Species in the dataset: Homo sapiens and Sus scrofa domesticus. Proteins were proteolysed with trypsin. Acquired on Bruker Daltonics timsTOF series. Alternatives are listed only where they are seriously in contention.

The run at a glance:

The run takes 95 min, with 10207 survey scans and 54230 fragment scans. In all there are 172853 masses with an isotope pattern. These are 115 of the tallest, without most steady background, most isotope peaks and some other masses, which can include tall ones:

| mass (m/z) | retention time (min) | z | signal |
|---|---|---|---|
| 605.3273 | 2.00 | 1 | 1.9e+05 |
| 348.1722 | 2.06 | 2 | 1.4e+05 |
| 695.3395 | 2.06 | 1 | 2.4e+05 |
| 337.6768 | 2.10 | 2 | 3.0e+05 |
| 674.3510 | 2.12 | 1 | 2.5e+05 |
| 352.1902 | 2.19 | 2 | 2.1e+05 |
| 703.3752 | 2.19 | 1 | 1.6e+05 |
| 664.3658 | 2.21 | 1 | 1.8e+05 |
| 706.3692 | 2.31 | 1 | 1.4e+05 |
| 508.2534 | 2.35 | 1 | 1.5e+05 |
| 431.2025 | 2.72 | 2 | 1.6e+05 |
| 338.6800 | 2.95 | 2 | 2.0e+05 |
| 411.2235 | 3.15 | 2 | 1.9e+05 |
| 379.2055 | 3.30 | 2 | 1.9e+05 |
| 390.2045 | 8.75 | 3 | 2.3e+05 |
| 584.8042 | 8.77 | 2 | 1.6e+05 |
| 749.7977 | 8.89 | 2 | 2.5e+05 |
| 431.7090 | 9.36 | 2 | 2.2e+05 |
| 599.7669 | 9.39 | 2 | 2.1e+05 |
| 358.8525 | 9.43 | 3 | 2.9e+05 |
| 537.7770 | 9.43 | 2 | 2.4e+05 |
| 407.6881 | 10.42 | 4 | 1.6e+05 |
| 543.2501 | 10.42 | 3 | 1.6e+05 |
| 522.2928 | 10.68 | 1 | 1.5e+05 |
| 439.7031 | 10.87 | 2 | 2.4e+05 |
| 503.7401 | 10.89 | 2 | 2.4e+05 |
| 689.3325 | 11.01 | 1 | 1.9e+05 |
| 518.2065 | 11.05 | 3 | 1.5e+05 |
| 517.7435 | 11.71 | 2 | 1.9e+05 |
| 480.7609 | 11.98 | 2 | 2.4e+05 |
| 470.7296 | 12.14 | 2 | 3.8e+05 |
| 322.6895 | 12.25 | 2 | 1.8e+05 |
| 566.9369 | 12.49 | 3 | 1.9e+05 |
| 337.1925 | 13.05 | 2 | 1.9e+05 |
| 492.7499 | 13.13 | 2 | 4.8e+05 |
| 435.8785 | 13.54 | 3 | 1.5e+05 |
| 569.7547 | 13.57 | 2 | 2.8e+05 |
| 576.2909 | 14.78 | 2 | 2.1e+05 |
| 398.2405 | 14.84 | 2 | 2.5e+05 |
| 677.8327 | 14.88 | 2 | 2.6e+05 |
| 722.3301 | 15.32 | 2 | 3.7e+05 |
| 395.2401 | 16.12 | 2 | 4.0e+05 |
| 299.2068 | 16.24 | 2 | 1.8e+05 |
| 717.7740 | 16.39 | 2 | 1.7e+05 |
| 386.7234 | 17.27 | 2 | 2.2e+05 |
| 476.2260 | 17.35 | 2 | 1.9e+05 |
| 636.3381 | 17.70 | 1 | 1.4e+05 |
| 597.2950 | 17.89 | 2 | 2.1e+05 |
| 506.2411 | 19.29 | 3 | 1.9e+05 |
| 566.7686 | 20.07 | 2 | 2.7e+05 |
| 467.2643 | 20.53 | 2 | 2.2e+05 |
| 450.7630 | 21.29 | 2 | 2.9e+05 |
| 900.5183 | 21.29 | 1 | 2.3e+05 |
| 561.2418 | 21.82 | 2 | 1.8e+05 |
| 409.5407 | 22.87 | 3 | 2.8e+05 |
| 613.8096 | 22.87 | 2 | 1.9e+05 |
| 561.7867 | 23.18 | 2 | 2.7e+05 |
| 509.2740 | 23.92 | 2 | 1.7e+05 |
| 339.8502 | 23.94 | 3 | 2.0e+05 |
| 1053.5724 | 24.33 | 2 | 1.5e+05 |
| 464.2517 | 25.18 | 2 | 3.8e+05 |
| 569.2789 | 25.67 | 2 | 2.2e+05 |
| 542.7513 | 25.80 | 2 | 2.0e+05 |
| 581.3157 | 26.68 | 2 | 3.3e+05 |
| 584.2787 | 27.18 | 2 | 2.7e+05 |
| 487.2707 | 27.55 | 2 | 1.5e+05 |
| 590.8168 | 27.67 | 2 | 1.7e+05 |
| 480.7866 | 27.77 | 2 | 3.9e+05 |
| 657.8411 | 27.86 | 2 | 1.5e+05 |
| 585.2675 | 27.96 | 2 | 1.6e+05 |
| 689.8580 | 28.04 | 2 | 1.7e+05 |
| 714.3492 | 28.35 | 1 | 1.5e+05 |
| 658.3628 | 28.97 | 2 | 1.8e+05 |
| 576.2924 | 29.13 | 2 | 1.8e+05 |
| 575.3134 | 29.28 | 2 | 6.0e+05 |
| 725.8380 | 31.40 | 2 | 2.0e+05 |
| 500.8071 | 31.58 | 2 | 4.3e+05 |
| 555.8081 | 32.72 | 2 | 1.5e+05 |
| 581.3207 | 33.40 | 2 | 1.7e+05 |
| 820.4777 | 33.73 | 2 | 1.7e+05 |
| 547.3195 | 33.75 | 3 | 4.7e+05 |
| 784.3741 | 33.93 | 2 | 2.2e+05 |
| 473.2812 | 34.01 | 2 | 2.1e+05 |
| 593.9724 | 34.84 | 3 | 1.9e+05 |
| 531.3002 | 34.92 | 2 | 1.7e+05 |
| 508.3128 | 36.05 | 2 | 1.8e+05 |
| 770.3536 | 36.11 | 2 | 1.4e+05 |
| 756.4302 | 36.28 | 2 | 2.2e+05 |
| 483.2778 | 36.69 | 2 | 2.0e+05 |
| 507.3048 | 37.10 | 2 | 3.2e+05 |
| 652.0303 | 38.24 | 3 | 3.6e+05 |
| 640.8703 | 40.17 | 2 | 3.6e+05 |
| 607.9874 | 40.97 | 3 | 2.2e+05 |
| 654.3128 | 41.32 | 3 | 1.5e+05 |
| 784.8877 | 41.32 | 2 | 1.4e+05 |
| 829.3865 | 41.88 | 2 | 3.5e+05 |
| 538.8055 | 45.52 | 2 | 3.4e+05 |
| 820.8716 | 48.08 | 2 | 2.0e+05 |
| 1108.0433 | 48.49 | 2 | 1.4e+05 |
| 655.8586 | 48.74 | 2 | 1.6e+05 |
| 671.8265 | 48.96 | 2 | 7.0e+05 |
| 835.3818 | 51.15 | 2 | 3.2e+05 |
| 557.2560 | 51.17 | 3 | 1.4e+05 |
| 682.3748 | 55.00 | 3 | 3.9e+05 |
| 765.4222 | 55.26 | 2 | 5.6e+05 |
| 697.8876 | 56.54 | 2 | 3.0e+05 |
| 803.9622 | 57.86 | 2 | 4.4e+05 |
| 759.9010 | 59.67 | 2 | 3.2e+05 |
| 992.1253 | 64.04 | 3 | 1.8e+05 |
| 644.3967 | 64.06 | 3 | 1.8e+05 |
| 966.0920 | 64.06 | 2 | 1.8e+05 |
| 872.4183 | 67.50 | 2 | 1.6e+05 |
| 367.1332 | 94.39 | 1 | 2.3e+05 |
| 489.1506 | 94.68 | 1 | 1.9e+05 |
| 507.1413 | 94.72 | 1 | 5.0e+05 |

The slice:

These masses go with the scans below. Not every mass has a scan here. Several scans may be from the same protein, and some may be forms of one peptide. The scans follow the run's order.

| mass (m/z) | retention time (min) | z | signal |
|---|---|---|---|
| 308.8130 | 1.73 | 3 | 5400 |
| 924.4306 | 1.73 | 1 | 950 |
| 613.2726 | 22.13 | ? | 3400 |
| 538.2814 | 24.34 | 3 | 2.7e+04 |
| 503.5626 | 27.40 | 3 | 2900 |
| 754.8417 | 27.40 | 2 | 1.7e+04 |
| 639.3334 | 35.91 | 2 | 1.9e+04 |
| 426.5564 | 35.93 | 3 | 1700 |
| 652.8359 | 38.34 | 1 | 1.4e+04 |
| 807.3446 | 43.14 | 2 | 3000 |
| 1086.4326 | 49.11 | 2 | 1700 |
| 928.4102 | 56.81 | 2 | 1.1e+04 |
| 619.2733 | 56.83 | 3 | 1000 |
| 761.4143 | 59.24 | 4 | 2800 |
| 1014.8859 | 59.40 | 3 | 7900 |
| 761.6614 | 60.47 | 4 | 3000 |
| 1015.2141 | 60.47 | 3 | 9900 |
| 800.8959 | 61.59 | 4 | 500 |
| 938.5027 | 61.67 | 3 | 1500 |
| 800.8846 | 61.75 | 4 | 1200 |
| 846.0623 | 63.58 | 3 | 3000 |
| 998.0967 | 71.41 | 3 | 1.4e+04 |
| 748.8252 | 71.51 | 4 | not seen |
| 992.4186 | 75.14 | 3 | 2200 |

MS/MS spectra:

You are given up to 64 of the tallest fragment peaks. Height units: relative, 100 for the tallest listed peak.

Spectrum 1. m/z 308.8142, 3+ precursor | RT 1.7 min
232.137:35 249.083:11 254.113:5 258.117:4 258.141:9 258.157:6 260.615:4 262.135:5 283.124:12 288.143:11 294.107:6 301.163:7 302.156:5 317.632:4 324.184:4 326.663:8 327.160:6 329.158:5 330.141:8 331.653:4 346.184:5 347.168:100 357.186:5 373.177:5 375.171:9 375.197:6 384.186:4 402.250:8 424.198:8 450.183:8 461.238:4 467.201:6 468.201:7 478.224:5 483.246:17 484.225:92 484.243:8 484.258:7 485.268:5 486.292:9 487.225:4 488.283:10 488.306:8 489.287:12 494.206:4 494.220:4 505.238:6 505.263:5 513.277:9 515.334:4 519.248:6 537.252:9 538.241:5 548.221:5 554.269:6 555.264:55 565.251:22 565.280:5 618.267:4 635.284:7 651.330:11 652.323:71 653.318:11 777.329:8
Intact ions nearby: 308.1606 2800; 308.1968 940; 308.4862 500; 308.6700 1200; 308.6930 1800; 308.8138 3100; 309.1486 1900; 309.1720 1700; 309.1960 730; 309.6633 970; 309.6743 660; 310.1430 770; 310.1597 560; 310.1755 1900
Assigned peaks: 232.137 = y2 +GR, 347.168 = y3 +N[+0.9840], 484.225 = y4 +H, 555.264 = y5 +A, 652.323 = y6 +P, 326.663 = y6++, 329.158 = y3-H2O, 330.141 = y3-NH3, 467.201 = y4-NH3, 538.241 = y5-NH3, 635.284 = y6-NH3, 375.171 = y7-NH3++
Top hit: ASNPAHN[+0.9840]GR [98%]
Protein: Mucin-5AC (MUC5AC, P98088)

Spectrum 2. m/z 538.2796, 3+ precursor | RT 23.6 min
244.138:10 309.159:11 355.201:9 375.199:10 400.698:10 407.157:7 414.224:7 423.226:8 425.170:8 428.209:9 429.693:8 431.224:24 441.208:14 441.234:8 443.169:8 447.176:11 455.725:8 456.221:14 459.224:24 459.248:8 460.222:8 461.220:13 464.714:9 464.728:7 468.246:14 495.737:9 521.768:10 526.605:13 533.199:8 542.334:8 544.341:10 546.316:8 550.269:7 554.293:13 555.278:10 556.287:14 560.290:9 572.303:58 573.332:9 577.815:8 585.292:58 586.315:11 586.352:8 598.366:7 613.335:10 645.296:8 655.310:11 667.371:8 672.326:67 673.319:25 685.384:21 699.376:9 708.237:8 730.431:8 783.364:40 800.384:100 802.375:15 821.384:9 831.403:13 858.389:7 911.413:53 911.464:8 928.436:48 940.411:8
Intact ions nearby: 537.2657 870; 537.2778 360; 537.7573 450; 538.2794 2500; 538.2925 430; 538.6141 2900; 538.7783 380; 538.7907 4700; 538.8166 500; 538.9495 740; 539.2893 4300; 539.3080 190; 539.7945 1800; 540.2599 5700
Assigned peaks: 585.292 = y5, 672.326 = y6 +S, 800.384 = y7 +Q, 400.698 = y7++, 928.436 = y8 +Q, 464.728 = y8++, 577.815 = y10++ +LI, 699.376 = y13++ +SGV, 459.224 = b5, 572.303 = b6 +L, 685.384 = b7 +I, 655.310 = y6-NH3, 783.364 = y7-NH3, 911.413 = y8-NH3, 455.725 = y8-H2O++, 456.221 = y8-NH3++, 441.208 = b5-H2O, 554.293 = b6-H2O, 555.278 = b6-NH3, 667.371 = b7-H2O, 425.170 = internal SSSY
Top hit: SQSGVLIQQSSSYTK [99%]
Protein: Mucin-5AC (MUC5AC, P98088)

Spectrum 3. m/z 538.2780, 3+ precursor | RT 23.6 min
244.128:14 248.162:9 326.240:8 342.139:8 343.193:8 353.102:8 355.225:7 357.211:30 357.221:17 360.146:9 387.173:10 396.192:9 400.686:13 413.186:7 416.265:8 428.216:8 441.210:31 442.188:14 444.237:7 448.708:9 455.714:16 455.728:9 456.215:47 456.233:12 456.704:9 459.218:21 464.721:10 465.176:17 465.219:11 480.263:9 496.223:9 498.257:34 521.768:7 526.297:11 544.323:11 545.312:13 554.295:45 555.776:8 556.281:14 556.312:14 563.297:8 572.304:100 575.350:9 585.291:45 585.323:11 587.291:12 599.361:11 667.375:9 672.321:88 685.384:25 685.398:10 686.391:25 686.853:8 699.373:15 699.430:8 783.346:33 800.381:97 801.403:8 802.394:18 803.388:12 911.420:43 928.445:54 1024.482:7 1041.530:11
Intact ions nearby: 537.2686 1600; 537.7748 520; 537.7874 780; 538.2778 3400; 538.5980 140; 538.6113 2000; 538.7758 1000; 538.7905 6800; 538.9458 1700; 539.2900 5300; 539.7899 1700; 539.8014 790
The same precursor as scan 2 and at about the same time. The peaks in common include scan 2's b6, b7, y5, y6, y7, y8, y8++ and y13++.
Assigned peaks: 248.162 = y2 +TK, 498.257 = y4 +SY, 585.291 = y5 +S, 672.321 = y6 +S, 800.381 = y7 +Q, 400.686 = y7++, 928.445 = y8 +Q, 464.721 = y8++, 1041.530 = y9 +I, 699.373 = y13++, 360.146 = b4, 459.218 = b5 +V, 572.304 = b6 +L, 685.384 = b7 +I, 783.346 = y7-NH3, 911.420 = y8-NH3, 455.714 = y8-H2O++, 456.215 = y8-NH3++, 1024.482 = y9-NH3, 342.139 = b4-H2O, 441.210 = b5-H2O, 442.188 = b5-NH3, 554.295 = b6-H2O, 667.375 = b7-H2O, 244.128 = internal SGV, 465.219 = y8++ iso1
Top hit: SQSGVLIQQSSSYTK [99%]
Protein: Mucin-5AC (MUC5AC, P98088)

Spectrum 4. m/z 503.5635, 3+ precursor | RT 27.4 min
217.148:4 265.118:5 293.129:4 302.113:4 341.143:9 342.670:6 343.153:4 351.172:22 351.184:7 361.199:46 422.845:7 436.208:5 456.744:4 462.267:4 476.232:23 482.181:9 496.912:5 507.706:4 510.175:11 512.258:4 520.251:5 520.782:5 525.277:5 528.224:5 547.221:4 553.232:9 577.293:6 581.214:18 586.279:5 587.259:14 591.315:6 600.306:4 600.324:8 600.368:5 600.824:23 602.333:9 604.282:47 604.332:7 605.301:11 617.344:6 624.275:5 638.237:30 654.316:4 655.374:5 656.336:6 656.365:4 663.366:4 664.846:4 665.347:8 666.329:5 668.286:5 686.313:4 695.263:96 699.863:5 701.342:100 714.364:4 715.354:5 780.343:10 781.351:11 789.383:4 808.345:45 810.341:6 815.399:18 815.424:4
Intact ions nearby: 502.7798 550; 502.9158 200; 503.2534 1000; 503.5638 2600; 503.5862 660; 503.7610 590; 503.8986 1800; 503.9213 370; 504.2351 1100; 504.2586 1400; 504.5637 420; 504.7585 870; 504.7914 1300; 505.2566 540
Assigned peaks: 361.199 = y2 +WR, 476.232 = y3 +D, 604.282 = y4 +Q, 701.342 = y5 +P, 351.172 = y5++, 510.175 = b4, 581.214 = b5 +A, 638.237 = b6 +G, 695.263 = b7 +G, 808.345 = b8 +L, 586.279 = y4-H2O, 587.259 = y4-NH3, 482.181 = a4, 780.343 = a8, 302.113 = internal DW
Top hit: [-17.0265]-QC[+57.0215]THAGGLPQDWR [99%]
Protein: Mucin-5AC (MUC5AC, P98088)

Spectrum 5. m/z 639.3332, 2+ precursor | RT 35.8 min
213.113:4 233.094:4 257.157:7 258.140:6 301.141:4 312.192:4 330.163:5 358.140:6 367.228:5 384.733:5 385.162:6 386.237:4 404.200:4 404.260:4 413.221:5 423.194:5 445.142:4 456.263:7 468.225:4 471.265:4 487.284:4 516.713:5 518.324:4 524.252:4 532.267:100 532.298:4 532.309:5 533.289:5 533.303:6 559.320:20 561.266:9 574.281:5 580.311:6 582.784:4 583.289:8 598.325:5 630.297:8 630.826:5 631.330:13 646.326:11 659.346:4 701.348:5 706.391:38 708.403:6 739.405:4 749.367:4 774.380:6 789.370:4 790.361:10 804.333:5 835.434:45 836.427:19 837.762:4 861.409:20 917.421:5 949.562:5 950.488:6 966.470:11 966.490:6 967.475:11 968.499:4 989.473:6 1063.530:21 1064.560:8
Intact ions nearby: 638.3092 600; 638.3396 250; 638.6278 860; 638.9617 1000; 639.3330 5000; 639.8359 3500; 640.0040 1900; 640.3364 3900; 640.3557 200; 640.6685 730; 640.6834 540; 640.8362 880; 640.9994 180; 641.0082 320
Assigned peaks: 559.320 = y5, 706.391 = y6 +F, 835.434 = y7 +E, 966.470 = y8 +M, 1063.530 = y9 +P, 532.267 = y9++, 582.784 = y10++ +T, 312.192 = b3 +LTP, 258.140 = y2-NH3, 574.281 = y10-NH3++, 630.826 = parent-NH3++, 967.475 = y8 iso1
Top hit: LTPMEFGNLQK [99%]
Protein: Mucin-5AC (MUC5AC, P98088)

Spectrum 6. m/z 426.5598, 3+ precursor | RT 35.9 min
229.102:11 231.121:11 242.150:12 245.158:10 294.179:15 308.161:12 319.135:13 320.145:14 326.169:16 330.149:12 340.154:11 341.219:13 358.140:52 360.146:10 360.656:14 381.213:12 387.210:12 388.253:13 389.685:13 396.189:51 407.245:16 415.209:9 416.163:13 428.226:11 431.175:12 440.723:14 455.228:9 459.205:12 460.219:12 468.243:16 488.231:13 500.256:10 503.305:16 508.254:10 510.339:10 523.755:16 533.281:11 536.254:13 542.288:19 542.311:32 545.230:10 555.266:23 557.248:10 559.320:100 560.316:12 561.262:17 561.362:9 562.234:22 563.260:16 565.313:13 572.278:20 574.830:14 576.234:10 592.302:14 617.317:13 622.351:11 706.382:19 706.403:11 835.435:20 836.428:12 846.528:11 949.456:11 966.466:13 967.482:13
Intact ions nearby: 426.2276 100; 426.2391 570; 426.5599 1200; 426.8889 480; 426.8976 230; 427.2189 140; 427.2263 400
Same neutral mass as scan 5, in a different charge state and at about the same time. Shared peaks include scan 5's y5, y6, y7 and y8.
Assigned peaks: 388.253 = y3 +LQK, 559.320 = y5 +GN, 706.382 = y6 +F, 835.435 = y7 +E, 966.466 = y8 +M, 572.278 = b5, 542.288 = y5-NH3, 949.456 = y8-NH3, 523.755 = y9-NH3++, 294.179 = b3-H2O, 330.149 = internal TPM, 358.140 = internal PME, 562.234 = internal PMEFG
Top hit: LTPMEFGNLQK [99%]
Protein: Mucin-5AC (MUC5AC, P98088)

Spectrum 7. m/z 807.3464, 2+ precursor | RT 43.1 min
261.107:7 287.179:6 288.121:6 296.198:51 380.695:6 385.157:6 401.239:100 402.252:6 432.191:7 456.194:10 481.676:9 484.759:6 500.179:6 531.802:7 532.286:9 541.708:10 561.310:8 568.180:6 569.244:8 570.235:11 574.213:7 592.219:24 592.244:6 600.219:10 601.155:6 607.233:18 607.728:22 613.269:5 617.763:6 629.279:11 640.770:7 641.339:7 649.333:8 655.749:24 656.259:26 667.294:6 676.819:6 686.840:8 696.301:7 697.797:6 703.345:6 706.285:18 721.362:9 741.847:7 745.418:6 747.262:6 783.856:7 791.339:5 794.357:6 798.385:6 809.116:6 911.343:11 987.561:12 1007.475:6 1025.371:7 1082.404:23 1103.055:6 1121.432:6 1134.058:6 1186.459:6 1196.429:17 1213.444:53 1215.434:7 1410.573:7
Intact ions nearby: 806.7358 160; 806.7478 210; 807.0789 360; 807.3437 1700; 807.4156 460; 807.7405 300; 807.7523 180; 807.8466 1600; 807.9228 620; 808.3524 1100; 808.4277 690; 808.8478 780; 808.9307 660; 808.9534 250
Assigned peaks: 401.239 = y4, 532.286 = y5 +M, 703.345 = y7 +NG, 432.191 = b4, 592.219 = b5 +C[+57.0215], 911.343 = b8 +GDF, 1082.404 = b10 +NG, 1213.444 = b11 +M, 574.213 = b5-H2O, 296.198 = internal PVV
Top hit: TC[+57.0215]GLC[+57.0215]GDFNGMPVVS [90%]
Protein: Mucin-5AC (MUC5AC, P98088)

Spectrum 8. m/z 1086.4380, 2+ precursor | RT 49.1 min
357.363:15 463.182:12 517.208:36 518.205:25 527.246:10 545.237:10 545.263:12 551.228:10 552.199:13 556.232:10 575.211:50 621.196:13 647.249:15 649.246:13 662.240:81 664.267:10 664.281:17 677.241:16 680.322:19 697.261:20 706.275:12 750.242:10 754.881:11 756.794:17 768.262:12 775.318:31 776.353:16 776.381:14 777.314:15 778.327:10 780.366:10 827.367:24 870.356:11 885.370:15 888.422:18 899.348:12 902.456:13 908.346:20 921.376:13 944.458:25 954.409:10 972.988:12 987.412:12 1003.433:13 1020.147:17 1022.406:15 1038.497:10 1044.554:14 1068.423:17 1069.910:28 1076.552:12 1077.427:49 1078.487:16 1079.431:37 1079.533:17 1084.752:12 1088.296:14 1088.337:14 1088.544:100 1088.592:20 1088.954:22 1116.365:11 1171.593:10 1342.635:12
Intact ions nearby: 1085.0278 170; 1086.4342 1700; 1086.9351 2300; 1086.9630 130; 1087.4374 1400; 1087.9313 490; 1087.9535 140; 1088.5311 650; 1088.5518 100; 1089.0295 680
Assigned peaks: 575.211 = y4, 662.240 = y5 +S, 775.318 = y6 +L, 888.422 = y7 +L, 1003.433 = y8 +D, 908.346 = y14++, 1022.406 = y16++ +DL, 517.208 = b4, 664.281 = b5 +F, 899.348 = y14-H2O++, 647.249 = b5-NH3, 1077.427 = parent-H2O++
Top hit: QDLC[+57.0215]FC[+57.0215]EDTDLLSC[+57.0215]VC[+57.0215]H [99%]
Protein: Mucin-5AC (MUC5AC, P98088)

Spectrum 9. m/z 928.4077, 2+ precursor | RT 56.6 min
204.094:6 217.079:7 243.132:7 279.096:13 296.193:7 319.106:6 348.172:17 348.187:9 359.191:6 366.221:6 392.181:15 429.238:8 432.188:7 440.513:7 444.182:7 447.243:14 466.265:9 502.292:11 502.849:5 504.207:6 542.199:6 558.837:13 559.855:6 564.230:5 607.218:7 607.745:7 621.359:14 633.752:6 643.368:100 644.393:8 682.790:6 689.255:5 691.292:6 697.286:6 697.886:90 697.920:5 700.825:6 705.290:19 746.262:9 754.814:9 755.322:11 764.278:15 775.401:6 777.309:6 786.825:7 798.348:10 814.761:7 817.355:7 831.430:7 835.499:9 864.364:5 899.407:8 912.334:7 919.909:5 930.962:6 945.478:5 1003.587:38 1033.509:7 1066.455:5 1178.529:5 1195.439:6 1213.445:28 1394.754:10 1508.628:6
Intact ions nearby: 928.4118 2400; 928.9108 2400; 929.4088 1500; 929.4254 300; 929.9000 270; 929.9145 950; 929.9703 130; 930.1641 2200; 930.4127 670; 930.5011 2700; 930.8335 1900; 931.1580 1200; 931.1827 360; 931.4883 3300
Compared with scan 7, the neutral mass is about 242.12 Da heavier. The peaks in common include scan 7's b4 and b11. Shifted by that mass: that scan's y4 to 643.368 (y6 here), y7 to 945.478 (y9 here).
Assigned peaks: 348.172 = y3 +SEL, 447.243 = y4 +V, 643.368 = y6 +PV, 831.430 = y8 +GM, 945.478 = y9 +N, 319.106 = b3 +TC[+57.0215]G, 432.188 = b4 +L, 764.278 = b7 +C[+57.0215]GD, 1213.445 = b11, 1508.628 = b14 +PVV, 243.132 = y2-H2O, 429.238 = y4-H2O, 746.262 = b7-H2O, 1195.439 = b11-H2O, 919.909 = parent-NH3++
Top hit: TC[+57.0215]GLC[+57.0215]GDFNGMPVVSEL [99%]
Protein: Mucin-5AC (MUC5AC, P98088)

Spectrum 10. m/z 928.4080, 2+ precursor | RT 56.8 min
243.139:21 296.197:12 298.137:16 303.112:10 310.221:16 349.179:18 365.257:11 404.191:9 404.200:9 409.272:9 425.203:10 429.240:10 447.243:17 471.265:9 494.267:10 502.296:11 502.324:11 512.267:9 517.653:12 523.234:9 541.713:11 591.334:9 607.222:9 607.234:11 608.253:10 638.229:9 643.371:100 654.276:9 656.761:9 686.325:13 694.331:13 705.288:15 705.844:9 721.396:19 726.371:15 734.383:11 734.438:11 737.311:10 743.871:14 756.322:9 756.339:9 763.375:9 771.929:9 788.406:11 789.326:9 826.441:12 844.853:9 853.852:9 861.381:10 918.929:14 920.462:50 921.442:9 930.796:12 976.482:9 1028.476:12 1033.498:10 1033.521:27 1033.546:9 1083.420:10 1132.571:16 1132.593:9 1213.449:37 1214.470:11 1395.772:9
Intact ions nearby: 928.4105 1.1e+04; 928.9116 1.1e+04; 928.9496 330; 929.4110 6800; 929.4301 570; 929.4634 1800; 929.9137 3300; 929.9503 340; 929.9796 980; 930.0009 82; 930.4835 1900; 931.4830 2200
Same precursor as scan 9 and at about the same time. Recurring here: that scan's b11, y4 and y6.
Assigned peaks: 447.243 = y4, 643.371 = y6 +PV, 1213.449 = b11, 429.240 = y4-H2O
Top hit: TC[+57.0215]GLC[+57.0215]GDFNGMPVVSEL [60%]
Protein: Mucin-5AC (MUC5AC, P98088), if the peptide is right

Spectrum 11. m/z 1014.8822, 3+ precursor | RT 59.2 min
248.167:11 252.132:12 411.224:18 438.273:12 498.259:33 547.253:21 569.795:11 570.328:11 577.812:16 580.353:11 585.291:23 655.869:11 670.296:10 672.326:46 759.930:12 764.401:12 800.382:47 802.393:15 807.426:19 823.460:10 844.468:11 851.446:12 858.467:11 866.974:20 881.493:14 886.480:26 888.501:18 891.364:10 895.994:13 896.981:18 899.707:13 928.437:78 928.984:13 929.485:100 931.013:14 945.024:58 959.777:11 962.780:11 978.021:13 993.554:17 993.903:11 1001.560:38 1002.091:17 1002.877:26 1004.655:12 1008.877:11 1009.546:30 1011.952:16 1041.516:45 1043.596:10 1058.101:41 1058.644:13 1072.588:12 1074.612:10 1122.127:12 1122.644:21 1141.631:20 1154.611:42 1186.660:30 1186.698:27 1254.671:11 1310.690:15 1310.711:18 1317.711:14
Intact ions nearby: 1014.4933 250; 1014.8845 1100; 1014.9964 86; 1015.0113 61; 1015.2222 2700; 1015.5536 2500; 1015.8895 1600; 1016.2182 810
Relative to scan 2, the neutral mass is about 1429.81 Da heavier. Recurring here: that scan's y5, y6, y7, y8 and y10++.
Assigned peaks: 411.224 = y3 +YTK, 498.259 = y4 +S, 585.291 = y5 +S, 672.326 = y6 +S, 800.382 = y7 +Q, 928.437 = y8 +Q, 1041.516 = y9 +I, 1154.611 = y10 +L, 577.812 = y10++, 1310.690 = y12 +GV, 928.984 = y17++, 570.328 = b6, 764.401 = b8 +GH, 1186.698 = b12, 823.460 = b16++, 866.974 = b17++ +S, 945.024 = b19++ +GV, 1001.560 = b20++ +L, 1058.101 = b21++ +I, 1122.127 = b22++ +Q, 438.273 = b5-H2O, 858.467 = b17-NH3++, 886.480 = b18-H2O++, 1008.877 = parent-H2O+++, 547.253 = internal PFSQS
Top hit: GSVLVNGHPVLLPFSQSGVLIQQSSSYTK [90%]
Protein: Mucin-5AC (MUC5AC, P98088)

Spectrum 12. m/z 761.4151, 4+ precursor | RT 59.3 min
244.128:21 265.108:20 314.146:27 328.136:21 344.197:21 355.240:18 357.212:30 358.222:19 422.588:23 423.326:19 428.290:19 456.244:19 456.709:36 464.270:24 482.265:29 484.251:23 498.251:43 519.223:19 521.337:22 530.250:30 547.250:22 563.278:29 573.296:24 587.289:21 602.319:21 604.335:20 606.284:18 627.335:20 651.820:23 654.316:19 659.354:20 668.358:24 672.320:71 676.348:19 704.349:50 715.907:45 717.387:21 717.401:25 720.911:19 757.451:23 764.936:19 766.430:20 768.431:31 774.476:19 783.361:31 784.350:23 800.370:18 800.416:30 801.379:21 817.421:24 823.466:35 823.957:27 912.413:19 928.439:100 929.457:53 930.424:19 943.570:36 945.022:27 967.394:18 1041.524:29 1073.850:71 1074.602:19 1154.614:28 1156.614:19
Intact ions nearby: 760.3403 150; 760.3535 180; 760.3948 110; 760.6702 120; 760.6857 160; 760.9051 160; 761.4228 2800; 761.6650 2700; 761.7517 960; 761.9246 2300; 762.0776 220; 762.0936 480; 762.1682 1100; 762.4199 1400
The same neutral mass as scan 11, in a different charge state and at about the same time. Shared peaks include that scan's b16++, b19++, y4, y6, y7, y8, y9 and y10.
Assigned peaks: 498.251 = y4, 672.320 = y6 +SS, 800.370 = y7 +Q, 928.439 = y8 +Q, 1041.524 = y9 +I, 1154.614 = y10 +L, 244.128 = b3 +GSV, 357.212 = b4 +L, 627.335 = b7 +VNG, 715.907 = b14++, 823.466 = b16++ +SQ, 945.022 = b19++ +SGV, 654.316 = y6-H2O, 783.361 = y7-NH3, 547.250 = internal PFSQS
Top hit: GSVLVNGHPVLLPFSQSGVLIQQSSSYTK [90%]
Protein: Mucin-5AC (MUC5AC, P98088)

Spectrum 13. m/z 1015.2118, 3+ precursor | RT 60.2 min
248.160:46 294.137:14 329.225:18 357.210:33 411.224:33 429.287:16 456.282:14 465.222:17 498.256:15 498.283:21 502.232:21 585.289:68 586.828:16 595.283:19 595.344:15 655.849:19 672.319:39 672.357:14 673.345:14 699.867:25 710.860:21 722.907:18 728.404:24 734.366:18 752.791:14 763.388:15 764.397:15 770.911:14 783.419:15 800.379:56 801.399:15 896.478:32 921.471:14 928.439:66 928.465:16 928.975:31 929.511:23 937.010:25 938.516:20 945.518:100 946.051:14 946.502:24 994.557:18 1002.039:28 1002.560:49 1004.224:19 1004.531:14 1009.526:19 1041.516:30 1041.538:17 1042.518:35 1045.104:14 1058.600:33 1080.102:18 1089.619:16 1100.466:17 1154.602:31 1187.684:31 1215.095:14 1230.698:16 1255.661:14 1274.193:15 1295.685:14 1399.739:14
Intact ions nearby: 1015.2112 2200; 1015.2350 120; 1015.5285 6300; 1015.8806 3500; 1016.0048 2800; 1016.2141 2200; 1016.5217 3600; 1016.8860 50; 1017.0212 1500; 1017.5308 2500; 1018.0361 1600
Against scan 12, the neutral mass is about 0.98 Da heavier. Recurring here: that scan's b4, y4, y6, y7, y8, y9 and y10. Moved by the same mass, divided by the ion's charge: that scan's b19++ to 945.518.
Assigned peaks: 248.160 = y2 +TK, 411.224 = y3 +Y, 498.256 = y4 +S, 585.289 = y5 +S, 672.319 = y6 +S, 800.379 = y7 +Q, 928.439 = y8 +Q, 1041.516 = y9 +I, 1154.602 = y10 +L, 655.849 = y12++ +GV, 763.388 = y14++ +QS, 928.975 = y17++ +PFS, 357.210 = b4, 456.282 = b5 +V, 1187.684 = b12, 945.518 = b19++, 1002.039 = b20++ +L, 1058.600 = b21++ +I, 937.010 = b19-NH3++, 1009.526 = parent-NH3+++, 1042.518 = y9 iso1
Top hit: GSVLVN[+0.9840]GHPVLLPFSQSGVLIQQSSSYTK [90%]
Protein: Mucin-5AC (MUC5AC, P98088)

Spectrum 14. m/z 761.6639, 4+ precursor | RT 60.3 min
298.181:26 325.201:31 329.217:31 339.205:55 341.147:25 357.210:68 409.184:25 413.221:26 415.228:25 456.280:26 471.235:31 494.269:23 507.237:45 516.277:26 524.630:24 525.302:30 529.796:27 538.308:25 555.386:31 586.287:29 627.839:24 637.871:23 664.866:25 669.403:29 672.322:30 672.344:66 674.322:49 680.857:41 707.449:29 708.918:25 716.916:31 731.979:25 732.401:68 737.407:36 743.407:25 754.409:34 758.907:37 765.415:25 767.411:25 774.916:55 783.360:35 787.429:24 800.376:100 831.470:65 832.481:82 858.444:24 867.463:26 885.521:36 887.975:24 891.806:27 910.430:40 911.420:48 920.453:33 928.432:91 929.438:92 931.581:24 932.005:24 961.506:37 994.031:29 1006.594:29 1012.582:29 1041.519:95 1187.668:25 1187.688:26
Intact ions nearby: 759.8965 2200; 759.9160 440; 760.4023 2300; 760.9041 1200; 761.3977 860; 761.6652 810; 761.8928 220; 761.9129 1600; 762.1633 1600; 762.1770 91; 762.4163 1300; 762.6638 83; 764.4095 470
Same neutral mass as scan 13, in a different charge state and at about the same time. Shared peaks include that scan's b4, b5, y6, y7, y8 and y9.
Assigned peaks: 672.322 = y6, 800.376 = y7 +Q, 928.432 = y8 +Q, 1041.519 = y9 +I, 357.210 = b4, 456.280 = b5 +V, 961.506 = b10, 867.463 = b17++, 910.430 = y8-H2O, 920.453 = y17-NH3++, 339.205 = b4-H2O, 329.217 = a4, 409.184 = internal VN[+0.9840]GH, 929.438 = y8 iso1
Top hit: GSVLVN[+0.9840]GHPVLLPFSQSGVLIQQSSSYTK [80%]
Protein: Mucin-5AC (MUC5AC, P98088), if the peptide is right

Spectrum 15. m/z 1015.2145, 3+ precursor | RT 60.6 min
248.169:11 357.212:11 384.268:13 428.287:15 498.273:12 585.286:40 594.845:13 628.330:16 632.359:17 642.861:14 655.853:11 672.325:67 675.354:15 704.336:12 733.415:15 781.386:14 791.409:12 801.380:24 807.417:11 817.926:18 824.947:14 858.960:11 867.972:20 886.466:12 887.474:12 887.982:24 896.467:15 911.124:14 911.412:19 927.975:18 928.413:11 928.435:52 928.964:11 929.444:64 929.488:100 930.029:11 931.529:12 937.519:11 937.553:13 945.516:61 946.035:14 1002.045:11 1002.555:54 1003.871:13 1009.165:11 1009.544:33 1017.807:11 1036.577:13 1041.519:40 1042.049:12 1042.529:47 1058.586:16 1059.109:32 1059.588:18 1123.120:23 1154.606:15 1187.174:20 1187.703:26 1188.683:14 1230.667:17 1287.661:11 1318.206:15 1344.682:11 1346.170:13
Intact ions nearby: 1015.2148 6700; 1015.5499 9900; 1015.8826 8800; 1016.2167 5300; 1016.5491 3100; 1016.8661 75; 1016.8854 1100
The same precursor as scan 13 and at about the same time. Recurring here: that scan's b21++, y5, y6, y8, y9, y10, y12++ and y17++.
Assigned peaks: 585.286 = y5, 672.325 = y6 +S, 928.435 = y8 +QQ, 1041.519 = y9 +I, 1154.606 = y10 +L, 655.853 = y12++ +GV, 928.964 = y17++, 1042.049 = y19++ +LL, 357.212 = b4, 628.330 = b7 +VN[+0.9840]G, 642.861 = b13++, 945.516 = b19++, 1002.045 = b20++ +L, 1058.586 = b21++ +I, 911.412 = y8-NH3, 858.960 = b17-NH3++, 887.474 = b18-NH3++, 1009.544 = parent-NH3+++, 887.982 = b18-NH3++ iso1, 1042.529 = y9 iso1
Top hit: GSVLVN[+0.9840]GHPVLLPFSQSGVLIQQSSSYTK [85%]
Protein: Mucin-5AC (MUC5AC, P98088)

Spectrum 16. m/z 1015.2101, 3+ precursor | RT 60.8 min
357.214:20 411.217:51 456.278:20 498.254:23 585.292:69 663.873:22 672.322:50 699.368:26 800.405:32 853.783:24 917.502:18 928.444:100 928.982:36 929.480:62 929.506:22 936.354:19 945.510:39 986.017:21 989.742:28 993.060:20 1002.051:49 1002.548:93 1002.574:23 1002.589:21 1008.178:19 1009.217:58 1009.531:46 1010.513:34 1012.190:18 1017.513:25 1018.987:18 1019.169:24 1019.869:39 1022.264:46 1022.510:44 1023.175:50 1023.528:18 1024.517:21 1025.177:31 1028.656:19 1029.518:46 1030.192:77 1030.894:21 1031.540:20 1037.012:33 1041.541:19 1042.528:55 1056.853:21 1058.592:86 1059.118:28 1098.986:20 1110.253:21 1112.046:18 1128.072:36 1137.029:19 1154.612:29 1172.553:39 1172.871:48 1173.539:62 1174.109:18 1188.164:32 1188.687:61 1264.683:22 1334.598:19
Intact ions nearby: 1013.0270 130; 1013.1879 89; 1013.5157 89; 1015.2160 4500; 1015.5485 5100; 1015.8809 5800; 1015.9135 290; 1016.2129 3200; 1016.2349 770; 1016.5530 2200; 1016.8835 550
The same precursor as scan 13. The peaks in common include that scan's b21++, y3, y4, y5, y6, y8, y10 and y17++.
Assigned peaks: 411.217 = y3 +YTK, 498.254 = y4 +S, 585.292 = y5 +S, 672.322 = y6 +S, 928.444 = y8 +QQ, 1041.541 = y9 +I, 1154.612 = y10 +L, 699.368 = y13++ +SGV, 928.982 = y17++, 357.214 = b4, 456.278 = b5 +V, 945.510 = b19++, 1002.051 = b20++ +L, 1058.592 = b21++ +I, 1023.528 = y9-H2O, 993.060 = b20-H2O++, 1264.683 = b25-H2O++, 1009.217 = parent-H2O+++, 1009.531 = parent-NH3+++, 929.480 = y17++ iso1, 1002.548 = b20++ iso1
Top hit: GSVLVN[+0.9840]GHPVLLPFSQSGVLIQQSSSYTK [80%]; GSVLVNGHPVLLPFSQ[+0.9840]SGVLIQQSSSYTK [5%]
Protein: Mucin-5AC (MUC5AC, P98088)

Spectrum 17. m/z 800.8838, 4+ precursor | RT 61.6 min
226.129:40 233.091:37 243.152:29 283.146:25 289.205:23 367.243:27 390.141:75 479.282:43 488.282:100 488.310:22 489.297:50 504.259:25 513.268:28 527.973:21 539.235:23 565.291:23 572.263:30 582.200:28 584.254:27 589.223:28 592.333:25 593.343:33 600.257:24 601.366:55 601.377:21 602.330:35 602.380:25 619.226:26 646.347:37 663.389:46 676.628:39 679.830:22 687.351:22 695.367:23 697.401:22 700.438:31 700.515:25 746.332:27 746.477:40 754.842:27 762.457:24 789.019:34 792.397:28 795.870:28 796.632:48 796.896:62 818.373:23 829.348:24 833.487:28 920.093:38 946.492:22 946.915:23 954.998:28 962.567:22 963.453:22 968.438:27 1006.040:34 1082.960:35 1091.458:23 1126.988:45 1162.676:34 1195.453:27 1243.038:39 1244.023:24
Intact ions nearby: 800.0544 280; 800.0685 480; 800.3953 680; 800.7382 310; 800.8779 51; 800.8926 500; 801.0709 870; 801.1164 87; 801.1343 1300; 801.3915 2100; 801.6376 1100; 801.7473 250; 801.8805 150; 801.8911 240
Assigned peaks: 488.282 = y4, 601.366 = y5 +L, 700.438 = y6 +V, 565.291 = y15+++, 818.373 = b14++, 946.915 = b16++ +PC[+57.0215], 1091.458 = b19++ +DSS, 1126.988 = b20++ +A, 589.223 = b10-NH3++, 1082.960 = b19-NH3++, 796.632 = parent-NH3++++
Top hit: [-17.0265]-QYTVHGDC[+57.0215]SYVLTKPC[+57.0215]DSSAFTVLAELR [90%]
Protein: Mucin-5AC (MUC5AC, P98088)

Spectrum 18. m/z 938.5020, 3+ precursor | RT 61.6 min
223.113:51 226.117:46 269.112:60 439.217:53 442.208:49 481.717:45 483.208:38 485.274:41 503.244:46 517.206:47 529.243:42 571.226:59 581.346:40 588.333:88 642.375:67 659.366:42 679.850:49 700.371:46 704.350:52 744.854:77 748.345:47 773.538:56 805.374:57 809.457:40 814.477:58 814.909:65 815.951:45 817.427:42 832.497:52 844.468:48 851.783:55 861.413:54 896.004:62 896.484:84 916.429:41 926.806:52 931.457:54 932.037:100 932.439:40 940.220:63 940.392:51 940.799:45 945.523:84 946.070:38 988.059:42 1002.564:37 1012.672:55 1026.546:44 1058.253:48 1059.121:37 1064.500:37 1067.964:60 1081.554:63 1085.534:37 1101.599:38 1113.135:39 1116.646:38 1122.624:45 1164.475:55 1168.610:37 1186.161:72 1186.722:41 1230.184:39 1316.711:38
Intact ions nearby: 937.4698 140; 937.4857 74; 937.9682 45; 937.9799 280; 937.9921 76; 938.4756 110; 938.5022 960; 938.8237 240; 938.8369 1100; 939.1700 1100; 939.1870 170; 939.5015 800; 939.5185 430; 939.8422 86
Assigned peaks: 269.112 = y2 +SY, 571.226 = y5 +QSS, 1081.554 = y10, 642.375 = b13++, 1186.161 = b23++, 1316.711 = b26++ +SSS, 226.117 = b3-H2O, 1113.135 = b22-H2O++
Top hit: GSVLVNGHPVLLPFSQSGVLIQQSSSY [30%]
Protein: Mucin-5AC (MUC5AC, P98088), if the peptide is right

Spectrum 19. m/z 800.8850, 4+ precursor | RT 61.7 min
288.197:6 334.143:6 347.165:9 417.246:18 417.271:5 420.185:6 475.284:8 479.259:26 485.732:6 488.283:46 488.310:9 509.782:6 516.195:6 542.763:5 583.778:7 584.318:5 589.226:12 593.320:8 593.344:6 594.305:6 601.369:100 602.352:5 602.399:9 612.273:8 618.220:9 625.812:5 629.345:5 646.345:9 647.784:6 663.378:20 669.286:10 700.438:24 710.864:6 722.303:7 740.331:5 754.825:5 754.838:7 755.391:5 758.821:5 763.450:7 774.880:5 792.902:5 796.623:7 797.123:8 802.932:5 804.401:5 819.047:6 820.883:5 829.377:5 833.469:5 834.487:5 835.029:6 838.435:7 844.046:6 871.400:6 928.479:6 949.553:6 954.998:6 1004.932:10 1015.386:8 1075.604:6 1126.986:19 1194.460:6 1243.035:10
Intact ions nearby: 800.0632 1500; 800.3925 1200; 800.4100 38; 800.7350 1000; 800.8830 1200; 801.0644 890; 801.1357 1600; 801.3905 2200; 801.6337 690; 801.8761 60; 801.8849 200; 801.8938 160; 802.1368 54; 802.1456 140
The same precursor as scan 17 and at about the same time. The peaks in common include that scan's b20++, y4, y5 and y6.
Assigned peaks: 288.197 = y2 +LR, 417.246 = y3 +E, 488.283 = y4 +A, 601.369 = y5 +L, 700.438 = y6 +V, 612.273 = b5, 516.195 = b9++, 1194.460 = b10 +Y, 1126.986 = b20++, 774.880 = y14-NH3++, 838.435 = y15-H2O++, 589.226 = b10-NH3++, 796.623 = parent-NH3++++, 618.220 = internal PC[+57.0215]DSSA
Top hit: [-17.0265]-QYTVHGDC[+57.0215]SYVLTKPC[+57.0215]DSSAFTVLAELR [90%]
Protein: Mucin-5AC (MUC5AC, P98088)

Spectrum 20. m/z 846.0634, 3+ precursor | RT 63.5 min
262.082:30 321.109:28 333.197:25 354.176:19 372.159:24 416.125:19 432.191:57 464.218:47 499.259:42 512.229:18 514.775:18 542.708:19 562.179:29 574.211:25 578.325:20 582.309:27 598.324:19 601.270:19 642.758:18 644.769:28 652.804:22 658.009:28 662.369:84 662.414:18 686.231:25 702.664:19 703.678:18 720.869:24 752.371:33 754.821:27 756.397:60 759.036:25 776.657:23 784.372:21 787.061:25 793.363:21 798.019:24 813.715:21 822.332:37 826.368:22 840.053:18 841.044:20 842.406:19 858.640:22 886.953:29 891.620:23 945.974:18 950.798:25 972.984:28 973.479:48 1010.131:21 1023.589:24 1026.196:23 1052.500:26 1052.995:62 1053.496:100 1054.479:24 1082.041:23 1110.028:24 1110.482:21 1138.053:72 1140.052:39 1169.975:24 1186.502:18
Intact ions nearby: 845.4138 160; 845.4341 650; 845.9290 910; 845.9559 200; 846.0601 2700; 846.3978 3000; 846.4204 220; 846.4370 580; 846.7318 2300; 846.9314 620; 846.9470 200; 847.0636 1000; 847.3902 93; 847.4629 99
Assigned peaks: 499.259 = y4, 514.775 = y9++, 662.369 = y12++ +PVV, 756.397 = y14++ +GM, 886.953 = y16++ +FN, 972.984 = y18++ +GD, 1052.995 = y19++ +C[+57.0215], 1138.053 = y21++ +GL, 759.036 = y21+++, 262.082 = b2 +TC[+57.0215], 432.191 = b4 +GL, 574.211 = b5-H2O, 840.053 = parent-H2O+++, 973.479 = y18++ iso1, 1053.496 = y19++ iso1
Top hit: TC[+57.0215]GLC[+57.0215]GDFNGMPVVSELLSHNTK [90%]
Protein: Mucin-5AC (MUC5AC, P98088)

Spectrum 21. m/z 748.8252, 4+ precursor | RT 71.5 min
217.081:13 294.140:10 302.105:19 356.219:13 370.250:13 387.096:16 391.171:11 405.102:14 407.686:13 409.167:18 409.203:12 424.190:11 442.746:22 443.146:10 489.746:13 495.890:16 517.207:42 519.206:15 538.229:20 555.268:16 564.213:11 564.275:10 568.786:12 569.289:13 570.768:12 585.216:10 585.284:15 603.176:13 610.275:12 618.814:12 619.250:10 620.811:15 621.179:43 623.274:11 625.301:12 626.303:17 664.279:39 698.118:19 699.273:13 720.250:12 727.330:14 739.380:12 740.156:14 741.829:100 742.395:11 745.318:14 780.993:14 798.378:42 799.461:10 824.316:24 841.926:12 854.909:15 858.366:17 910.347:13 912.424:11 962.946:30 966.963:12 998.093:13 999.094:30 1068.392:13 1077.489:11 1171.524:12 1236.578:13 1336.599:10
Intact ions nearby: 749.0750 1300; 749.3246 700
Assigned peaks: 625.301 = y5, 741.829 = y12++, 798.378 = y13++ +L, 854.909 = y14++ +L, 912.424 = y15++ +D, 962.946 = y16++ +T, 517.207 = b4, 664.279 = b5 +F, 824.316 = b6 +C[+57.0215], 1068.392 = b8 +ED, 998.093 = parent+++
Top hit: QDLC[+57.0215]FC[+57.0215]EDTDLLSC[+57.0215]VC[+57.0215]HTLAEYSR [90%]
Protein: Mucin-5AC (MUC5AC, P98088)

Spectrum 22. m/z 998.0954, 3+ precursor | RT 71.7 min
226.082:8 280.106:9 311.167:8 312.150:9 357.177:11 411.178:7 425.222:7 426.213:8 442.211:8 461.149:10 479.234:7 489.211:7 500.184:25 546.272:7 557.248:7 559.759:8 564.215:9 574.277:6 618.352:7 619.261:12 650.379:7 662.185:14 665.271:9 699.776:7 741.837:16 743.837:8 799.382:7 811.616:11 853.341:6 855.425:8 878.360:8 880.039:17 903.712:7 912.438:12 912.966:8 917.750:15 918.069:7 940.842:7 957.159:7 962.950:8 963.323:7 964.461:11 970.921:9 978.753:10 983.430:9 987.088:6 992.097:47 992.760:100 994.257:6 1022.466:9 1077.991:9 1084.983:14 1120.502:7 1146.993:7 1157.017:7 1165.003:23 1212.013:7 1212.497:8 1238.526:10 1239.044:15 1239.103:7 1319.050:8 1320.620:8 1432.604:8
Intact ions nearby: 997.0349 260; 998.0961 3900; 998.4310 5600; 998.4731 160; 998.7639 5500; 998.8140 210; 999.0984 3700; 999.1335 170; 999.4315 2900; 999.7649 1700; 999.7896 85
The same neutral mass as scan 21, in a different charge state and at about the same time. Recurring here: scan 21's y12++, y15++ and y16++.
Assigned peaks: 741.837 = y12++, 912.438 = y15++ +DLL, 962.950 = y16++ +T, 1084.983 = y18++ +ED, 1165.003 = y19++ +C[+57.0215], 1238.526 = y20++ +F, 1432.604 = y23++ +DLC[+57.0215], 357.177 = b3 +QDL, 559.759 = y9-H2O++, 226.082 = b2-H2O, 500.184 = b4-NH3, 992.097 = parent-H2O+++, 461.149 = internal EDTD
Top hit: QDLC[+57.0215]FC[+57.0215]EDTDLLSC[+57.0215]VC[+57.0215]HTLAEYSR [90%]
Protein: Mucin-5AC (MUC5AC, P98088)

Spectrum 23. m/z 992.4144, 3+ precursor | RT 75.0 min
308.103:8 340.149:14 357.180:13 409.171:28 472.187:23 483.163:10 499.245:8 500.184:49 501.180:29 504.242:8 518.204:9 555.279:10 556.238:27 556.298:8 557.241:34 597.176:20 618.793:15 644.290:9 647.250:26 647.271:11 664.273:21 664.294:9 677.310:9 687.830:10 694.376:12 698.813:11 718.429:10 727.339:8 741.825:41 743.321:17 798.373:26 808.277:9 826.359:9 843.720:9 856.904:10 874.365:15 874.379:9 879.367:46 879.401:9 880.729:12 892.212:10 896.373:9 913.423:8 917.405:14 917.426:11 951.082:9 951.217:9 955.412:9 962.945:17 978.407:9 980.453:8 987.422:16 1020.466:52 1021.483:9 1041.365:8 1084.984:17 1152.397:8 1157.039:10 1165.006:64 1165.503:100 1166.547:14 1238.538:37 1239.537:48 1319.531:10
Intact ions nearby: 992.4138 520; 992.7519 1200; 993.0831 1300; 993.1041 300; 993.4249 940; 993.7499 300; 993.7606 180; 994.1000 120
Relative to scan 22, this peptide measures about 17.04 Da lighter. Recurring here: scan 22's y12++, y16++, y18++, y19++ and y20++.
Assigned peaks: 741.825 = y12++, 798.373 = y13++ +L, 962.945 = y16++ +TDL, 1020.466 = y17++ +D, 1084.984 = y18++ +E, 1165.006 = y19++ +C[+57.0215], 1238.538 = y20++ +F, 879.367 = y21+++ +C[+57.0215], 955.412 = y23+++ +DL, 340.149 = b3 +[-17.0265]-QDL, 500.184 = b4 +C[+57.0215], 647.250 = b5 +F, 1152.397 = b9, 483.163 = b4-NH3, 472.187 = a4, 1165.503 = y19++ iso1
Top hit: [-17.0265]-QDLC[+57.0215]FC[+57.0215]EDTDLLSC[+57.0215]VC[+57.0215]HTLAEYSR [90%]
Protein: Mucin-5AC (MUC5AC, P98088)

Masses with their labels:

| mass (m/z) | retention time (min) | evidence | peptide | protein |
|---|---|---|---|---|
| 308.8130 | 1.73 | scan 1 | ASNPAHN[+0.9840]GR | MUC5AC |
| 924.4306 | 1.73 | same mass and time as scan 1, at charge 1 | ASNPAHN[+0.9840]GR | MUC5AC |
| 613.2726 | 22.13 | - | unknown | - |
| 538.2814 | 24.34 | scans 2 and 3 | SQSGVLIQQSSSYTK | MUC5AC |
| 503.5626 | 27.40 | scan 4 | [-17.0265]-QC[+57.0215]THAGGLPQDWR | MUC5AC |
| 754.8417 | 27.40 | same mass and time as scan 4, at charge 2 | [-17.0265]-QC[+57.0215]THAGGLPQDWR | MUC5AC |
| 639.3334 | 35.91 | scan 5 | LTPMEFGNLQK | MUC5AC |
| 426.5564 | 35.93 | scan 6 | LTPMEFGNLQK | MUC5AC |
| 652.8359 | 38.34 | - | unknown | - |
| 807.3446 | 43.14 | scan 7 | TC[+57.0215]GLC[+57.0215]GDFNGMPVVS | MUC5AC |
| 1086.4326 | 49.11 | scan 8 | QDLC[+57.0215]FC[+57.0215]EDTDLLSC[+57.0215]VC[+57.0215]H | MUC5AC |
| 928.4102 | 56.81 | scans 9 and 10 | TC[+57.0215]GLC[+57.0215]GDFNGMPVVSEL | MUC5AC |
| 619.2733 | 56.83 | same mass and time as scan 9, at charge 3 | TC[+57.0215]GLC[+57.0215]GDFNGMPVVSEL | MUC5AC |
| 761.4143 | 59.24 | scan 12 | GSVLVNGHPVLLPFSQSGVLIQQSSSYTK | MUC5AC |
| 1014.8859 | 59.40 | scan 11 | GSVLVNGHPVLLPFSQSGVLIQQSSSYTK | MUC5AC |
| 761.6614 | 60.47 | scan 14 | GSVLVN[+0.9840]GHPVLLPFSQSGVLIQQSSSYTK (uncertain) | MUC5AC, if the peptide is right |
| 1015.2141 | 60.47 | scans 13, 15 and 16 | GSVLVN[+0.9840]GHPVLLPFSQSGVLIQQSSSYTK | MUC5AC |
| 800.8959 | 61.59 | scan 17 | [-17.0265]-QYTVHGDC[+57.0215]SYVLTKPC[+57.0215]DSSAFTVLAELR | MUC5AC |
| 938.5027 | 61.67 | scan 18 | GSVLVNGHPVLLPFSQSGVLIQQSSSY (only a guess) | MUC5AC, if the peptide is right |
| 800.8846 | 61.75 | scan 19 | [-17.0265]-QYTVHGDC[+57.0215]SYVLTKPC[+57.0215]DSSAFTVLAELR | MUC5AC |
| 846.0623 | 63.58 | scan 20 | TC[+57.0215]GLC[+57.0215]GDFNGMPVVSELLSHNTK | MUC5AC |
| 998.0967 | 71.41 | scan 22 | QDLC[+57.0215]FC[+57.0215]EDTDLLSC[+57.0215]VC[+57.0215]HTLAEYSR | MUC5AC |
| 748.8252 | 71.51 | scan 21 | QDLC[+57.0215]FC[+57.0215]EDTDLLSC[+57.0215]VC[+57.0215]HTLAEYSR | MUC5AC |
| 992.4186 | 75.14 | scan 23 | [-17.0265]-QDLC[+57.0215]FC[+57.0215]EDTDLLSC[+57.0215]VC[+57.0215]HTLAEYSR | MUC5AC |

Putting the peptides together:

- Scans 1, 2, 3, 4, 5, 6, 7, 8, 9, 11, 12, 13, 15, 16, 17, 19, 20, 21, 22 and 23: 11 peptides of Mucin-5AC (MUC5AC, P98088). These scans cover residues 71-79, 150-178, 207-240, 293-329 and 449-476 of its 5654 residues. Scans 10, 14 and 18 may belong here too.